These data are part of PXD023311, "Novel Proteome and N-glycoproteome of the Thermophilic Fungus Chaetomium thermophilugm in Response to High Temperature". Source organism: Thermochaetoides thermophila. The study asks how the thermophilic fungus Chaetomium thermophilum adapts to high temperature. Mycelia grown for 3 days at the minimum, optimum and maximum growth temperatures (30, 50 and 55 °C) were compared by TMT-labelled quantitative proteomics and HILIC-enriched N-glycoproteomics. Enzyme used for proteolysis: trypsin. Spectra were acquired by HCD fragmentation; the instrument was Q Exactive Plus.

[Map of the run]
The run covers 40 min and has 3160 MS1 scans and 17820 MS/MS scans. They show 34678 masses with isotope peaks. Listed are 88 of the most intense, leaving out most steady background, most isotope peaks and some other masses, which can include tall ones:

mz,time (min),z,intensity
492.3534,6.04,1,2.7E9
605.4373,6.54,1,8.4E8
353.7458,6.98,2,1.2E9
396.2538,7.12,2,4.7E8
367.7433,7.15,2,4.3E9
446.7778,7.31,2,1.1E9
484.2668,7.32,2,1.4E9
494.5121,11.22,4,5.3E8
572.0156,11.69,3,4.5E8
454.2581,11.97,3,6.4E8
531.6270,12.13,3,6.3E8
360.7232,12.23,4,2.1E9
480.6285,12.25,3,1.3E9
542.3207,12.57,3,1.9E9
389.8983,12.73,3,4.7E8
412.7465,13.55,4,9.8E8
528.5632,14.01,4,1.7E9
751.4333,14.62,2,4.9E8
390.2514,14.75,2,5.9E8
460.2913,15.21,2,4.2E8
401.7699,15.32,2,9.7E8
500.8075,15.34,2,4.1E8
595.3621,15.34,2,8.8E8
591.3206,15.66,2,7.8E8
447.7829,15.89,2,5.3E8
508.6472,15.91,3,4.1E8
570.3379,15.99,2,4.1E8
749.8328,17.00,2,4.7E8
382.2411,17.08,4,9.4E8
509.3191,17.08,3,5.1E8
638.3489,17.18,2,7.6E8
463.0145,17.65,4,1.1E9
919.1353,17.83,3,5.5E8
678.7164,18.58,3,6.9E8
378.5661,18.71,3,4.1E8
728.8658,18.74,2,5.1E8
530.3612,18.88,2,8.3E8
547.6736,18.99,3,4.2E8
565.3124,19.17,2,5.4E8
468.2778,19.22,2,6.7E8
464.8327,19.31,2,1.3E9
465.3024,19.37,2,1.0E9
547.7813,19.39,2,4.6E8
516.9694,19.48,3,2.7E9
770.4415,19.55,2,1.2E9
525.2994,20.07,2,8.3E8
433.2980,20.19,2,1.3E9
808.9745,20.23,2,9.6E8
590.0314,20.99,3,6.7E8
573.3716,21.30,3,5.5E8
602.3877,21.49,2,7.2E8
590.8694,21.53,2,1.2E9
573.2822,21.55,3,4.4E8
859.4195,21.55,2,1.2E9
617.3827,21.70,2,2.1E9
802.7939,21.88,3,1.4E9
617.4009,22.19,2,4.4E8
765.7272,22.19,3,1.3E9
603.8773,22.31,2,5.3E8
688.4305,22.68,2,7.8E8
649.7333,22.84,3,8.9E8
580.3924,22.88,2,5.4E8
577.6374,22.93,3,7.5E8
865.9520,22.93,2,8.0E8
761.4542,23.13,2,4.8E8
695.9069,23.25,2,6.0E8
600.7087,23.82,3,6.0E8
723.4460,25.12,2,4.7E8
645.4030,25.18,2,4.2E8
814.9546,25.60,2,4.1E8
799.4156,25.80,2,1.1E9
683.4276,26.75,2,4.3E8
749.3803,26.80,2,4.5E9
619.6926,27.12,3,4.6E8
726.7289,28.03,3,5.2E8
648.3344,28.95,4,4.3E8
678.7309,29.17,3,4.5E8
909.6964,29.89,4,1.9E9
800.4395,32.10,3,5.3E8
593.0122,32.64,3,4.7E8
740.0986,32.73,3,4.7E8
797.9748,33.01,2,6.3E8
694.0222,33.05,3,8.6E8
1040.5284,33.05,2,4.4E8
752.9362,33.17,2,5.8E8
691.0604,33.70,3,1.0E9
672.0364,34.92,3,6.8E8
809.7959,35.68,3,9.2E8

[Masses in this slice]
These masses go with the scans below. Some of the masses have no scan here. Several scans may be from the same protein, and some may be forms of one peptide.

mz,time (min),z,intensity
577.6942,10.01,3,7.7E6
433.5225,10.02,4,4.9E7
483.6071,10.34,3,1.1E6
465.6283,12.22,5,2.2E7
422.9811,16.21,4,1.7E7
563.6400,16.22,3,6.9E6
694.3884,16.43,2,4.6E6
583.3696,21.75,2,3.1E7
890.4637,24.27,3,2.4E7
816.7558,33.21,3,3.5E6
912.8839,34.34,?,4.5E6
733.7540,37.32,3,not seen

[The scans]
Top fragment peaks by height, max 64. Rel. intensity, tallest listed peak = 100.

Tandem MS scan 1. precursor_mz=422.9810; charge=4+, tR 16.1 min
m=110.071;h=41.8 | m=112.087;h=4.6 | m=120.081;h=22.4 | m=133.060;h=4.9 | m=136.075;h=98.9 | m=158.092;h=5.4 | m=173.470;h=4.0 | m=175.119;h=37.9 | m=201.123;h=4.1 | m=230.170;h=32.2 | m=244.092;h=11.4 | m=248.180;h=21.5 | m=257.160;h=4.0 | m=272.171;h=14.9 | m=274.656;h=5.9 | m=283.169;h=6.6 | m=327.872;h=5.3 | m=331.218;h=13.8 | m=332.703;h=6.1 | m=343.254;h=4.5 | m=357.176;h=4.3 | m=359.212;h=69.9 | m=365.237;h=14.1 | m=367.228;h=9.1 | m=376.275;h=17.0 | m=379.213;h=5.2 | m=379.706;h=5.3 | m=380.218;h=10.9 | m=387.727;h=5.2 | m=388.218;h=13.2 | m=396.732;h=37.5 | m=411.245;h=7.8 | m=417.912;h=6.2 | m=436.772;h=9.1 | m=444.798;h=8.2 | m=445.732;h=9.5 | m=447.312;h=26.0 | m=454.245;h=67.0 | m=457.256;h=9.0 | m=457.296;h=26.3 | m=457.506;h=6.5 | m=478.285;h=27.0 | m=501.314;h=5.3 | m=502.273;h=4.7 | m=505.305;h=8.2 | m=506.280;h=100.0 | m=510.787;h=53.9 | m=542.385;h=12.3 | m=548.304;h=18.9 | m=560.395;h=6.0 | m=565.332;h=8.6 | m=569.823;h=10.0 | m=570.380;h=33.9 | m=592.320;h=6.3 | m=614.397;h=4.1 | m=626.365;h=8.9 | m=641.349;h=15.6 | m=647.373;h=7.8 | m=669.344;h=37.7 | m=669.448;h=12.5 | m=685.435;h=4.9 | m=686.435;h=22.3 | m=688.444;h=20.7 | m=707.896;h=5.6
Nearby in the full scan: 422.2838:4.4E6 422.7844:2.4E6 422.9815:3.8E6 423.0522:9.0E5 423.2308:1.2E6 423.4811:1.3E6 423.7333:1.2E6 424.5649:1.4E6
Top hit: [+229.1629]-EFYLDQVHRPR
ID confidence: 99%
Alternatives: n/a
Source protein: Ceramide very long chain fatty acid hydroxylase (CTHT_0006950, G0RYJ8, Chaetomium thermophilum)
Fragment assignments:
y1: 175.119
y2: 272.171
y4: 565.332
y4++: 283.169
y5++: 332.703
y6++: 396.732
y7++: 454.245
y8++: 510.787
y9++: 592.320
b1: 359.212
b2: 506.280
b3: 669.344
y1-NH3: 158.092
y3-NH3: 411.245
y4-NH3: 548.304
y4-NH3++: 274.656
y5-NH3: 647.373
y6-NH3++: 388.218
y7-NH3++: 445.732
y8-NH3++: 502.273
a1: 331.218
a2: 478.285
a3: 641.349
DQ internal: 244.092
LDQ internal: 357.176
imm(H): 110.071
imm(R-NH3): 112.087
imm(F): 120.081
imm(Y): 136.075
tag ion: 230.170

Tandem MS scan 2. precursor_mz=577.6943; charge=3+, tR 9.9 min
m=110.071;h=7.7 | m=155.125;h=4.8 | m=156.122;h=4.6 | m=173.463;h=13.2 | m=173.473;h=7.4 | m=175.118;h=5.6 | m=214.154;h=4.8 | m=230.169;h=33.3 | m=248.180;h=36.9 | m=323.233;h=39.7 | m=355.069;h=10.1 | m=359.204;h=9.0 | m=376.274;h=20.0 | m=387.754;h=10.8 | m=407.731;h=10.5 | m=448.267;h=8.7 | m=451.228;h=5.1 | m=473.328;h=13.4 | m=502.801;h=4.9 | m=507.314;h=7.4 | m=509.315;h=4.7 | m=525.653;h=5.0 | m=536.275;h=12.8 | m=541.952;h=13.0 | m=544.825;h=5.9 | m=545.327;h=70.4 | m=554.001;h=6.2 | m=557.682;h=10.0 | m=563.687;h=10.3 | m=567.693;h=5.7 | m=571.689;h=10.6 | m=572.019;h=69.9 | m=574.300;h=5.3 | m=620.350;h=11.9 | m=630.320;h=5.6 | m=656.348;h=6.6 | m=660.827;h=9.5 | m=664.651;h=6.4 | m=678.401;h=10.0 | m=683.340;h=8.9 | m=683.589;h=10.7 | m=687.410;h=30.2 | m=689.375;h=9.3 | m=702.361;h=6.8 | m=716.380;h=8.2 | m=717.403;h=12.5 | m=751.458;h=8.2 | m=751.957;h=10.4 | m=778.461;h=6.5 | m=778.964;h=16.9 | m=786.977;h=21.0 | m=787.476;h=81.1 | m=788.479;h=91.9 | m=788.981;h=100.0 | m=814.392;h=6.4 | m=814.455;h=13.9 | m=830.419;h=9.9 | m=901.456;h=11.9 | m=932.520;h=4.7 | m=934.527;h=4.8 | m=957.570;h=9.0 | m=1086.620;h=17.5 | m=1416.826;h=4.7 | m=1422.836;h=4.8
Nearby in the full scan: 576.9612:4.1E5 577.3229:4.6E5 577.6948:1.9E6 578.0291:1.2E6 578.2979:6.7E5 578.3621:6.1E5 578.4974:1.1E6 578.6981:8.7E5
Top hit: none found

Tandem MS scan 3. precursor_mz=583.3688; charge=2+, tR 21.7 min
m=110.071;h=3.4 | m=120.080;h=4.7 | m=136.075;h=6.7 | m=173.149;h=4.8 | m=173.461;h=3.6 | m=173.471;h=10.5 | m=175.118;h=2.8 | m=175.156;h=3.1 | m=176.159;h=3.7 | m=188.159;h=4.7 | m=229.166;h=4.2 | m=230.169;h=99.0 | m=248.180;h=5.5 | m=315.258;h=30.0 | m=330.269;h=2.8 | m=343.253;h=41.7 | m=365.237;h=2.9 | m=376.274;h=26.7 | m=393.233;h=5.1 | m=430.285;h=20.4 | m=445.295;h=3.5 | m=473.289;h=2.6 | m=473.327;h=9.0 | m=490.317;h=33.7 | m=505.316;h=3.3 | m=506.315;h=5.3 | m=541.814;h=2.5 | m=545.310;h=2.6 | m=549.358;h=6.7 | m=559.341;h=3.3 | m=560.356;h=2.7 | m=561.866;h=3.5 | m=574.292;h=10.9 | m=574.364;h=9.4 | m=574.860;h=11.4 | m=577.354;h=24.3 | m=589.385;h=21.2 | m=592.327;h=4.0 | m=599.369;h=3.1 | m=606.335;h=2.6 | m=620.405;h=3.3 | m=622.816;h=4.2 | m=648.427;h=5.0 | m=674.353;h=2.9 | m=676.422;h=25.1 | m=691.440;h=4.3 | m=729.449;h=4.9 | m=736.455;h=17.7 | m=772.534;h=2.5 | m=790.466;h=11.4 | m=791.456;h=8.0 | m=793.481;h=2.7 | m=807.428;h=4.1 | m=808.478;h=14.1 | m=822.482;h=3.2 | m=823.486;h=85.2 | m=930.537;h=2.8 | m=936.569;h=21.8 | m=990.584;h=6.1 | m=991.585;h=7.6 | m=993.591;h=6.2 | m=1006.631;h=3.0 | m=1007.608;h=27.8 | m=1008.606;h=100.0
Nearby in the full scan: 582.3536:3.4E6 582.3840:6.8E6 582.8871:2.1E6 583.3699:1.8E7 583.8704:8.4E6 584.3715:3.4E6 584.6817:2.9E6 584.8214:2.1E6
Top hit: [+229.1629]-IYAVGGK[+229.1629]
ID confidence: 60%
Alternatives: n/a
Fragment assignments:
y1: 376.274
y3: 490.317
y4: 589.385
y6: 823.486
b1: 343.253
b2: 506.315
b3: 577.354
b4: 676.422
b6: 790.466
y3-NH3: 473.289
b3-H2O: 559.341
a1: 315.258
a3: 549.358
a4: 648.427
precursor-H2O++: 574.364
precursor-NH3++: 574.860
imm(Y): 136.075
tag ion: 230.169

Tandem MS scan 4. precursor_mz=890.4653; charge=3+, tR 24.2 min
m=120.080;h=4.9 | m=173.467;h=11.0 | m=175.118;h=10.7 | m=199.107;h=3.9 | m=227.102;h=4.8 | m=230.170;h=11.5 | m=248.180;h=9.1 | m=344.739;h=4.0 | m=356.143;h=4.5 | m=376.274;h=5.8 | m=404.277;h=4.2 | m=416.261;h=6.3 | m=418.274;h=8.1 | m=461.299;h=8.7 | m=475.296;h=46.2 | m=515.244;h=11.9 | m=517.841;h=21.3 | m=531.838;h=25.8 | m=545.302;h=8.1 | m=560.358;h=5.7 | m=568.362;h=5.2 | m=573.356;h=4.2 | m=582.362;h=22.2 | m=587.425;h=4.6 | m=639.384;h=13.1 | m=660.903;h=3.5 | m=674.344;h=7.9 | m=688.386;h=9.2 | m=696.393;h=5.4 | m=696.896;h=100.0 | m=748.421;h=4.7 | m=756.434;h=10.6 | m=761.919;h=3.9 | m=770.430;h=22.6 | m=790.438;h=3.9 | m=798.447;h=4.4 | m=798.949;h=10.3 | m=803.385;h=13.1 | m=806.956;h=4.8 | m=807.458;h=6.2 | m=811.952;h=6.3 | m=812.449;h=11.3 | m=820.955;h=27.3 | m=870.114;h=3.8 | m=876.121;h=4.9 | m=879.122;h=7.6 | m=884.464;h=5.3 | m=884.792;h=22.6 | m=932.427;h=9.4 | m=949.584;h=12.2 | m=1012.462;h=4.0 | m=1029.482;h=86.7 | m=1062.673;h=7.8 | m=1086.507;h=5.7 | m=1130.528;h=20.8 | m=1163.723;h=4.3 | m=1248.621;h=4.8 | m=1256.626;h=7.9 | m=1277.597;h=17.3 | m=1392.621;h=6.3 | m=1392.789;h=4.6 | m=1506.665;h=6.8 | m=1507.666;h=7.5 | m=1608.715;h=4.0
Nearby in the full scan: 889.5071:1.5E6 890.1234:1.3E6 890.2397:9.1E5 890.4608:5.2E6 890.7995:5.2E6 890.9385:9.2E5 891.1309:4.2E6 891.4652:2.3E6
Top hit: [+229.1629]-K[+229.1629]TFNITNDFTPEEEEQIR
ID confidence: 99%
Alternatives: n/a
Source protein: E3 ubiquitin ligase complex SCF subunit (CTHT_0027110, G0S6W5, Chaetomium thermophilum)
Fragment assignments:
y1: 175.118
y3: 416.261
y4: 545.302
y5: 674.344
y6: 803.385
y7: 932.427
y8: 1029.482
y8++: 515.244
y9: 1130.528
y10: 1277.597
y11: 1392.621
y12: 1506.665
b1: 587.425
b2++: 344.739
b3++: 418.274
b4: 949.584
b4++: 475.296
b5: 1062.673
b5++: 531.838
b6: 1163.723
b6++: 582.362
b7++: 639.384
b8: 1392.789
b8++: 696.896
b9++: 770.430
b10++: 820.955
y8-NH3: 1012.462
b6-H2O++: 573.356
b8-NH3++: 688.386
b9-NH3++: 761.919
b10-H2O++: 811.952
precursor-H2O+++: 884.464
precursor-NH3+++: 884.792
TP internal: 199.107
PE internal: 227.102
PEE internal: 356.143
imm(F): 120.080
tag ion: 230.170
b10-H2O++ 13C: 812.449
y12 13C: 1507.666

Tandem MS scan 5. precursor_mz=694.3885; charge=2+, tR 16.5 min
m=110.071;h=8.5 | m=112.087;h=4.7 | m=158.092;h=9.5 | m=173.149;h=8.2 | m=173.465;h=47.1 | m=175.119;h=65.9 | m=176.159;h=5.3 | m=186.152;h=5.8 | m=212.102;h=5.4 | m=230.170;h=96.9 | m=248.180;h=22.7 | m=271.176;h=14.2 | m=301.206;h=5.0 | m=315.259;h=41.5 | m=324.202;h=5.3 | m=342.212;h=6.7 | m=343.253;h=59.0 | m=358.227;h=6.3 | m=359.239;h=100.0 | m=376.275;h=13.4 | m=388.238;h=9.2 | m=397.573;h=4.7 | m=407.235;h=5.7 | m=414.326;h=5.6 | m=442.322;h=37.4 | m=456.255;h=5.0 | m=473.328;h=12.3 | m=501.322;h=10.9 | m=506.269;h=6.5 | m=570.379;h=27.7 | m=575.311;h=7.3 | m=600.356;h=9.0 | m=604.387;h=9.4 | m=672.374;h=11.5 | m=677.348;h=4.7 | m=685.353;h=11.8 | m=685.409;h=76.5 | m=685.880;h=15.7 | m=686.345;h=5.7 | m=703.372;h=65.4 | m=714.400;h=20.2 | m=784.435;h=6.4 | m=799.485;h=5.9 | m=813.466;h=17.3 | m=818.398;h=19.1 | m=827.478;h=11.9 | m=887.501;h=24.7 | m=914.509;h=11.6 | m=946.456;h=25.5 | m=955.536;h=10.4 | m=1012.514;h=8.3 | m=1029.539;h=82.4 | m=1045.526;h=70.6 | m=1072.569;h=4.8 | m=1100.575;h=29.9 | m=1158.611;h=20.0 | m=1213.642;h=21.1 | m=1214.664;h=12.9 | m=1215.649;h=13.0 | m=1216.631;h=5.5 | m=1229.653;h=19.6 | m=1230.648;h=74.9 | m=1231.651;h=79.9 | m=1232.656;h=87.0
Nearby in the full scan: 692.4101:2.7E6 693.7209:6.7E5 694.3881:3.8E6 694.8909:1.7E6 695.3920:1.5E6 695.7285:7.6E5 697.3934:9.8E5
Top hit: [+229.1629]-IVQDQTDALR
ID confidence: 99%
Alternatives: n/a
Source protein: Dynein heavy chain, cytoplasmic (CTHT_0038920, G0S3U5, Chaetomium thermophilum)
Fragment assignments:
y1: 175.119
y3: 359.239
y5: 575.311
y6: 703.372
y7: 818.398
y8: 946.456
y9: 1045.526
b1: 343.253
b2: 442.322
b3: 570.379
b4: 685.409
b5: 813.466
b6: 914.509
b7: 1029.539
b8: 1100.575
y1-NH3: 158.092
y2-NH3: 271.176
y3-NH3: 342.212
y4-H2O: 456.255
y6-NH3: 686.345
b7-NH3: 1012.514
a1: 315.259
a2: 414.326
precursor-NH3++: 685.880
imm(R-NH3): 112.087
tag ion: 230.170
Probable co-eluting peptide: [+229.1629]-ASLPADEVK[+229.1629]/2 at m/z 694.41, with y1 376.275, b2 388.238, b3 501.322, y3 604.387, b6 784.435, y6 887.501

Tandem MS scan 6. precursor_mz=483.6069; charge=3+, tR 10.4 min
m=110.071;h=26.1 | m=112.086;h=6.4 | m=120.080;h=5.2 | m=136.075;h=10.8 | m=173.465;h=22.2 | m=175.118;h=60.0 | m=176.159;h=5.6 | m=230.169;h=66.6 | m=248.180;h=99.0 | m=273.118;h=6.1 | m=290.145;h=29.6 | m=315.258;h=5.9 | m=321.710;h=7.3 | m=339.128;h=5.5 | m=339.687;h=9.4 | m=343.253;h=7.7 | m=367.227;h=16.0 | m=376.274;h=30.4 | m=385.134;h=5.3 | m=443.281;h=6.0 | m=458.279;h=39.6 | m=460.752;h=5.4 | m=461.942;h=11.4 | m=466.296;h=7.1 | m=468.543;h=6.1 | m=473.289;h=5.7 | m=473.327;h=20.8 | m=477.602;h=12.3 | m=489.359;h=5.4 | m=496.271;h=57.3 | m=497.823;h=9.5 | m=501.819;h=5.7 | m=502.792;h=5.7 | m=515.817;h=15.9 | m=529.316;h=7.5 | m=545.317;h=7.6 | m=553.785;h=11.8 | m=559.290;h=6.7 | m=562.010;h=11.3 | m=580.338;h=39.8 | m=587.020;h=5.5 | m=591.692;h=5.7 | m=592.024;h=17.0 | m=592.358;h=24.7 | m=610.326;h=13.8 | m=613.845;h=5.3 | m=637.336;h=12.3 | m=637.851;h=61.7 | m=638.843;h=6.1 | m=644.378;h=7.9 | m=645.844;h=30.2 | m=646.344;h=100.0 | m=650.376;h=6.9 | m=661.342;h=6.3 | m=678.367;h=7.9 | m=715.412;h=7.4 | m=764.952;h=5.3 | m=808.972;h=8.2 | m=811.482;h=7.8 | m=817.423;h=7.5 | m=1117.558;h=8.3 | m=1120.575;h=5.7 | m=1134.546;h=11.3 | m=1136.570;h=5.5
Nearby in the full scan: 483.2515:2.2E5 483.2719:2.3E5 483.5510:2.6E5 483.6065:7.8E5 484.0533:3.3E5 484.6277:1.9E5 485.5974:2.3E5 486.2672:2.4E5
Top hit: [+229.1629]-LN[+0.9840]ASGK[+229.1629]EDR
ID confidence: 99%
Alternatives: n/a
Source protein: Exportin-T (CTHT_0070330, G0SHK4, Chaetomium thermophilum)
Fragment assignments:
y1: 175.118
y2: 290.145
y6++: 460.752
y7++: 496.271
y8++: 553.785
b1: 343.253
b2: 458.279
b3: 529.316
b6++: 515.817
b7++: 580.338
b8++: 637.851
y2-NH3: 273.118
a1: 315.258
precursor-H2O+++: 477.602
imm(R-NH3): 112.086
tag ion: 230.169

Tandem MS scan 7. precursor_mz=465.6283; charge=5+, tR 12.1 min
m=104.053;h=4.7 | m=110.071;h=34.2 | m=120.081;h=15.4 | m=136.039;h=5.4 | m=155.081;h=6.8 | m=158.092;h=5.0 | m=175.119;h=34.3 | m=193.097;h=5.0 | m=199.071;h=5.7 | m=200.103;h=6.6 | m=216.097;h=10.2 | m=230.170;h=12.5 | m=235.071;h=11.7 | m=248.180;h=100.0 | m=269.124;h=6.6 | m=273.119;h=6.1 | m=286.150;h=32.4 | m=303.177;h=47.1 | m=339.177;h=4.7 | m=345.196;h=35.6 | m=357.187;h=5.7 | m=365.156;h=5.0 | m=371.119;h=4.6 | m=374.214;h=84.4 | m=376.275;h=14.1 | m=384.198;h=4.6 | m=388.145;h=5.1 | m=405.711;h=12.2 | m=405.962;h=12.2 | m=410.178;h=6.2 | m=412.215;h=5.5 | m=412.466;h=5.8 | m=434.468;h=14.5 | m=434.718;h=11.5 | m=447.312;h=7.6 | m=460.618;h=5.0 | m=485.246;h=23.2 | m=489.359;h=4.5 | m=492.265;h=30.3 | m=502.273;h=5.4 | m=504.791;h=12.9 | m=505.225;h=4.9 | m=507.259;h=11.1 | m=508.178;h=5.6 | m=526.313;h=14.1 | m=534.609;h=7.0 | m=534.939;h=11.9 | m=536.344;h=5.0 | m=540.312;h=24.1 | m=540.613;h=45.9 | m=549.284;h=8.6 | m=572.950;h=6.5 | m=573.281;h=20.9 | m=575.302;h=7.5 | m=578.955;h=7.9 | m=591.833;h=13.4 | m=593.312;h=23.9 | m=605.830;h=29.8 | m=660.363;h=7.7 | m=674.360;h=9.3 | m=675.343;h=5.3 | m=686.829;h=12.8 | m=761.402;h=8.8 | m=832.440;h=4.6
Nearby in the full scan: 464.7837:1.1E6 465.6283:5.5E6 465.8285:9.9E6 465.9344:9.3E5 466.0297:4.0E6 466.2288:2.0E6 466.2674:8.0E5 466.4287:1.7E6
Top hit: none found

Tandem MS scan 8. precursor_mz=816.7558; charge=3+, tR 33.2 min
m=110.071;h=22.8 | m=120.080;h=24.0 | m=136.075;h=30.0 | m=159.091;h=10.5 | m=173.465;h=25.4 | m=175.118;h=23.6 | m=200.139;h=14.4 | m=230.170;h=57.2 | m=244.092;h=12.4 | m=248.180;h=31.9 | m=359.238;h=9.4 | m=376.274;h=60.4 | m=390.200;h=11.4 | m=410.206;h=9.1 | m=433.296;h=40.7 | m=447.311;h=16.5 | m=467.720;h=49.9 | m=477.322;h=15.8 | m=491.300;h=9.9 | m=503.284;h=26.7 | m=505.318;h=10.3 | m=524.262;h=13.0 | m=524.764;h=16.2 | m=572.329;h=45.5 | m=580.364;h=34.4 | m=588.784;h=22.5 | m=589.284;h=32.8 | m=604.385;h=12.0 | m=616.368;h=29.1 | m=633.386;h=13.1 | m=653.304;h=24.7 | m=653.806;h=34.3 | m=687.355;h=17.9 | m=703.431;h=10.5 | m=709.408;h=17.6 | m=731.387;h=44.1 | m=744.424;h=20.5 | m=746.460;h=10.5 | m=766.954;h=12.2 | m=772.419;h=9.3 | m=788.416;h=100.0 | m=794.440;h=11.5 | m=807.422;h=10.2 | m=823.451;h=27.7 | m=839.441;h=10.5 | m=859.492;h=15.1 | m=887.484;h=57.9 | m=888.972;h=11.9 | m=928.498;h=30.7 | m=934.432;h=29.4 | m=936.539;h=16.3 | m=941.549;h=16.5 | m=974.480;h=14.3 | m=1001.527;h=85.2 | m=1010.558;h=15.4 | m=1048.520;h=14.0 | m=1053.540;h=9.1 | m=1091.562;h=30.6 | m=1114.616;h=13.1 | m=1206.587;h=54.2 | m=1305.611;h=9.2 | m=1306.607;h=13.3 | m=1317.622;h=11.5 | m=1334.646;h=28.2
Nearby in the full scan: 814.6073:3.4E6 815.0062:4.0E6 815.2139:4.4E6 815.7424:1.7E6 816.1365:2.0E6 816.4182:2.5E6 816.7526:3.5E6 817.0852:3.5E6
Top hit: [+229.1629]-C[+57.0215]IIDGVNIQDYLQDHFLR
ID confidence: 99%
Alternatives: n/a
Source protein: Hydrolase-like protein (CTHT_0016580, G0S2A8, Chaetomium thermophilum)
Fragment assignments:
y1: 175.118
y4: 572.329
y5: 687.355
y7: 928.498
y8: 1091.562
y9: 1206.587
y10: 1334.646
b1: 390.200
b2: 503.284
b3: 616.368
b5: 788.416
b6: 887.484
b7: 1001.527
b8: 1114.616
y10-NH3: 1317.622
a6: 859.492
QD internal: 244.092
imm(H): 110.071
imm(F): 120.080
imm(Y): 136.075
tag ion: 230.170

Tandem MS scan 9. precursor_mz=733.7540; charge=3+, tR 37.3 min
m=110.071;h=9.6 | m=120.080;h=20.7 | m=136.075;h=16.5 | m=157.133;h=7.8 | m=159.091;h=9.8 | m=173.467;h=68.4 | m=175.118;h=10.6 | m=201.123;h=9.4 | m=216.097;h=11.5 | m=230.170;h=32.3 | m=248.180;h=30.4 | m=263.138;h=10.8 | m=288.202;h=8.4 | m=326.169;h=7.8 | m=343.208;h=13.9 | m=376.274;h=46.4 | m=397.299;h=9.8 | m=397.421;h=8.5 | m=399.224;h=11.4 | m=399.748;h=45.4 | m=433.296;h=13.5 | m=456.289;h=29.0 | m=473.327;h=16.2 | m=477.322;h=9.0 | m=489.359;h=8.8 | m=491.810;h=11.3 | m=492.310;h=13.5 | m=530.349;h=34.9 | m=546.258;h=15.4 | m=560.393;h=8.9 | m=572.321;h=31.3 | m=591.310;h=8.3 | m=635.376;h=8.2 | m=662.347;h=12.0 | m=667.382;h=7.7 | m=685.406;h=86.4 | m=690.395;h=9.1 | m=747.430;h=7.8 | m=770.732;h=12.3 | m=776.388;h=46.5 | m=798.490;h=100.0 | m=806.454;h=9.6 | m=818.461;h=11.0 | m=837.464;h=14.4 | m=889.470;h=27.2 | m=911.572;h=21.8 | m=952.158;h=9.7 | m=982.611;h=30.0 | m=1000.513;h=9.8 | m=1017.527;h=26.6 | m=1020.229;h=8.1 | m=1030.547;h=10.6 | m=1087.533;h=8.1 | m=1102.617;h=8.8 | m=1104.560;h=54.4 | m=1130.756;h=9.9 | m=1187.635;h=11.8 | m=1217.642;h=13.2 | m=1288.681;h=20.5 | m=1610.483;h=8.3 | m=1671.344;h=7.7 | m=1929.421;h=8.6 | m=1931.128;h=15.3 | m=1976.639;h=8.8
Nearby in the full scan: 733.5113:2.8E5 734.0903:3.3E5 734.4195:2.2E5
Top hit: [+229.1629]-AAEAILIALSQLNASSEIR
ID confidence: 99%
Alternatives: n/a
Source protein: Exportin-T (CTHT_0070330, G0SHK4, Chaetomium thermophilum)
Fragment assignments:
y1: 175.118
y2: 288.202
y5: 591.310
y6: 662.347
y7: 776.388
y8: 889.470
y9: 1017.527
y10: 1104.560
y11: 1217.642
y12: 1288.681
b4: 572.321
b5: 685.406
b6: 798.490
b7: 911.572
b8: 982.611
y10-NH3: 1087.533
LS internal: 201.123
SQ internal: 216.097
tag ion: 230.170

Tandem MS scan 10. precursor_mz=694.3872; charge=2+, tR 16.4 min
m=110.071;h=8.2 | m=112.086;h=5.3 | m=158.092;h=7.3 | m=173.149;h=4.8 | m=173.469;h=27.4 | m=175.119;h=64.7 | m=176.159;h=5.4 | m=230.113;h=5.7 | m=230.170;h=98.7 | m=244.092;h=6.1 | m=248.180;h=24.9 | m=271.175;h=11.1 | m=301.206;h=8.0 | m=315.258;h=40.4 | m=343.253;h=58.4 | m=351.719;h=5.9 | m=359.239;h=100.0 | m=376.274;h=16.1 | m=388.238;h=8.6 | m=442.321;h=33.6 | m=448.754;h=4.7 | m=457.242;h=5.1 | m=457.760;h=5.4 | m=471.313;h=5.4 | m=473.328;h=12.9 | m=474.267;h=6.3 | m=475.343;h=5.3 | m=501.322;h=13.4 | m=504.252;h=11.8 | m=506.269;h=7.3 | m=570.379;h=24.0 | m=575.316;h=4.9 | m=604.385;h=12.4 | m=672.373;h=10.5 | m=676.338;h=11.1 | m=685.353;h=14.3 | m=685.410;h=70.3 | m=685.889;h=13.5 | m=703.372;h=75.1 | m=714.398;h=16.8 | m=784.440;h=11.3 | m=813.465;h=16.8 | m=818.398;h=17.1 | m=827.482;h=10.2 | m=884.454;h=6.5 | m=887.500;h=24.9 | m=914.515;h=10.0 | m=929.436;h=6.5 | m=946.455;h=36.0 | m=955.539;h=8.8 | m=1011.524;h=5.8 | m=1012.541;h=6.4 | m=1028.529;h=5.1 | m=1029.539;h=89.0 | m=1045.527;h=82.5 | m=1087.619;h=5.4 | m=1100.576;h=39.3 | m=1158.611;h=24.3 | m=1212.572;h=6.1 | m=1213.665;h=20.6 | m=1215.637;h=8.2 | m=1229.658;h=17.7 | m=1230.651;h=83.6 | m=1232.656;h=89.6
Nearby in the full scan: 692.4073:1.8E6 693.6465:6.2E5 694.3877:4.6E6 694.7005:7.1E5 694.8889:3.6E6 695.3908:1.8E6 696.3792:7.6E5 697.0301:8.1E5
Same precursor as scan 5 and at about the same time. The peaks in common include that scan's b8, y1, y3, y5, y6, y7, y8 and y9.
Top hit: [+229.1629]-IVQDQTDALR
ID confidence: 99%
Alternatives: n/a
Source protein: Dynein heavy chain, cytoplasmic (CTHT_0038920, G0S3U5, Chaetomium thermophilum)
Fragment assignments:
y1: 175.119
y3: 359.239
y4: 474.267
y5: 575.316
y6: 703.372
y7: 818.398
y8: 946.455
y9: 1045.527
b1: 343.253
b2: 442.321
b3: 570.379
b4: 685.410
b5: 813.465
b6: 914.515
b7: 1029.539
b8: 1100.576
b9: 1213.665
y1-NH3: 158.092
y2-NH3: 271.175
y4-NH3: 457.242
y8-NH3: 929.436
b7-H2O: 1011.524
a1: 315.258
QT internal: 230.113
QD internal: 244.092
imm(R-NH3): 112.086
tag ion: 230.170
Probable co-eluting peptide: [+229.1629]-ASLPADEVK[+229.1629]/2 at m/z 694.41, with y1 376.274, b2 388.238, y2 475.343, b3 501.322, y3 604.385, b6 784.440, y6 887.500, y8 1087.619

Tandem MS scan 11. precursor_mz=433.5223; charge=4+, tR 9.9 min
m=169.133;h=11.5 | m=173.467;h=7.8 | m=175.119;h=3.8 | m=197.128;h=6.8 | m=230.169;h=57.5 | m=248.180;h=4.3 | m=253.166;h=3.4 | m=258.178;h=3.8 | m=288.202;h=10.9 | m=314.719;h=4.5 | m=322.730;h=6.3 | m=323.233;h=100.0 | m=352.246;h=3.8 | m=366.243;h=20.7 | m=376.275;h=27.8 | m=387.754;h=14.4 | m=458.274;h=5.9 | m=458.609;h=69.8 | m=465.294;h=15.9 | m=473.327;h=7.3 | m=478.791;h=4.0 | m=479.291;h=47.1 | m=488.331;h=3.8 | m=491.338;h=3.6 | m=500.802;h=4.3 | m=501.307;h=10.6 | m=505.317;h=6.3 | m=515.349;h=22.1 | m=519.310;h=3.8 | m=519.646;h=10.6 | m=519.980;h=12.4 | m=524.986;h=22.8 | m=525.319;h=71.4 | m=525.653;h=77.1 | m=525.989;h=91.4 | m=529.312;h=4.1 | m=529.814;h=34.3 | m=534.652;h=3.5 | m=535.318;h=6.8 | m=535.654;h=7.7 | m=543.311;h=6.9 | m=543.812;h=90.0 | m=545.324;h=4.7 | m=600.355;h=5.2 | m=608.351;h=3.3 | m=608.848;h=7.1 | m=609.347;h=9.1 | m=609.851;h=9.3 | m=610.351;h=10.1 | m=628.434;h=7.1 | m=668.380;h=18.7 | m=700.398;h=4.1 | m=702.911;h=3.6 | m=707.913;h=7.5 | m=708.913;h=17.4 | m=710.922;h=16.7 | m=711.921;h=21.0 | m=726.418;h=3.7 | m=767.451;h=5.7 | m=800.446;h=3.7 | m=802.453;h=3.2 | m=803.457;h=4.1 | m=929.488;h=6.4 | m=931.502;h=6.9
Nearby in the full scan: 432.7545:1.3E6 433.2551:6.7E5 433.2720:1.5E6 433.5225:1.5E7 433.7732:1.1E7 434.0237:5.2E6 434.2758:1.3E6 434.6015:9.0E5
Top hit: [+229.1629]-GK[+229.1629]SPEEIRK[+229.1629]
ID confidence: 90%
Alternatives: n/a
Source protein: E3 ubiquitin ligase complex SCF subunit (CTHT_0027110, G0S6W5, Chaetomium thermophilum)
Fragment assignments:
y1: 376.275
y3++: 323.233
y4++: 387.754
y6++: 500.802
b2++: 322.730
b3++: 366.243
b5++: 479.291
b6++: 543.812
b7++: 600.355
y2-NH3: 515.349
y2-NH3++: 258.178
y3-NH3: 628.434
y3-NH3++: 314.719
y7-H2O++: 535.318
tag ion: 230.169

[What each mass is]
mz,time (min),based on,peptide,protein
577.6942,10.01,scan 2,no label,-
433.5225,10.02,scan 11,[+229.1629]-GK[+229.1629]SPEEIRK[+229.1629],E3 ubiquitin ligase complex SCF subunit (G0S6W5)
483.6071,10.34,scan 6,[+229.1629]-LN[+0.9840]ASGK[+229.1629]EDR,Exportin-T (G0SHK4)
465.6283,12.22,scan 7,no label,-
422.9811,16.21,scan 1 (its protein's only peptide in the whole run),[+229.1629]-EFYLDQVHRPR,Ceramide very long chain fatty acid hydroxylase (G0RYJ8) (rests on one peptide)
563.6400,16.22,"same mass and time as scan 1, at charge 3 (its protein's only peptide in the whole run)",[+229.1629]-EFYLDQVHRPR,Ceramide very long chain fatty acid hydroxylase (G0RYJ8) (rests on one peptide)
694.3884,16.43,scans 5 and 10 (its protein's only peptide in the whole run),[+229.1629]-IVQDQTDALR,"Dynein heavy chain, cytoplasmic (G0S3U5) (rests on one peptide)"
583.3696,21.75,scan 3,[+229.1629]-IYAVGGK[+229.1629] (uncertain),-
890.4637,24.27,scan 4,[+229.1629]-K[+229.1629]TFNITNDFTPEEEEQIR,E3 ubiquitin ligase complex SCF subunit (G0S6W5)
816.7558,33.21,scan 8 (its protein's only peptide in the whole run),[+229.1629]-C[+57.0215]IIDGVNIQDYLQDHFLR,Hydrolase-like protein (G0S2A8) (rests on one peptide)
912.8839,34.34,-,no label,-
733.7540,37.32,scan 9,[+229.1629]-AAEAILIALSQLNASSEIR,Exportin-T (G0SHK4)

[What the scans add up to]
- Scans 4 and 11: 2 peptides of E3 ubiquitin ligase complex SCF subunit (CTHT_0027110, G0S6W5, Chaetomium thermophilum). These scans cover residues 134-159 of its 168 residues.
- Scans 6 and 9: 2 peptides of Exportin-T (CTHT_0070330, G0SHK4, Chaetomium thermophilum). These scans cover residues 244-252 and 750-768 of its 1054 residues.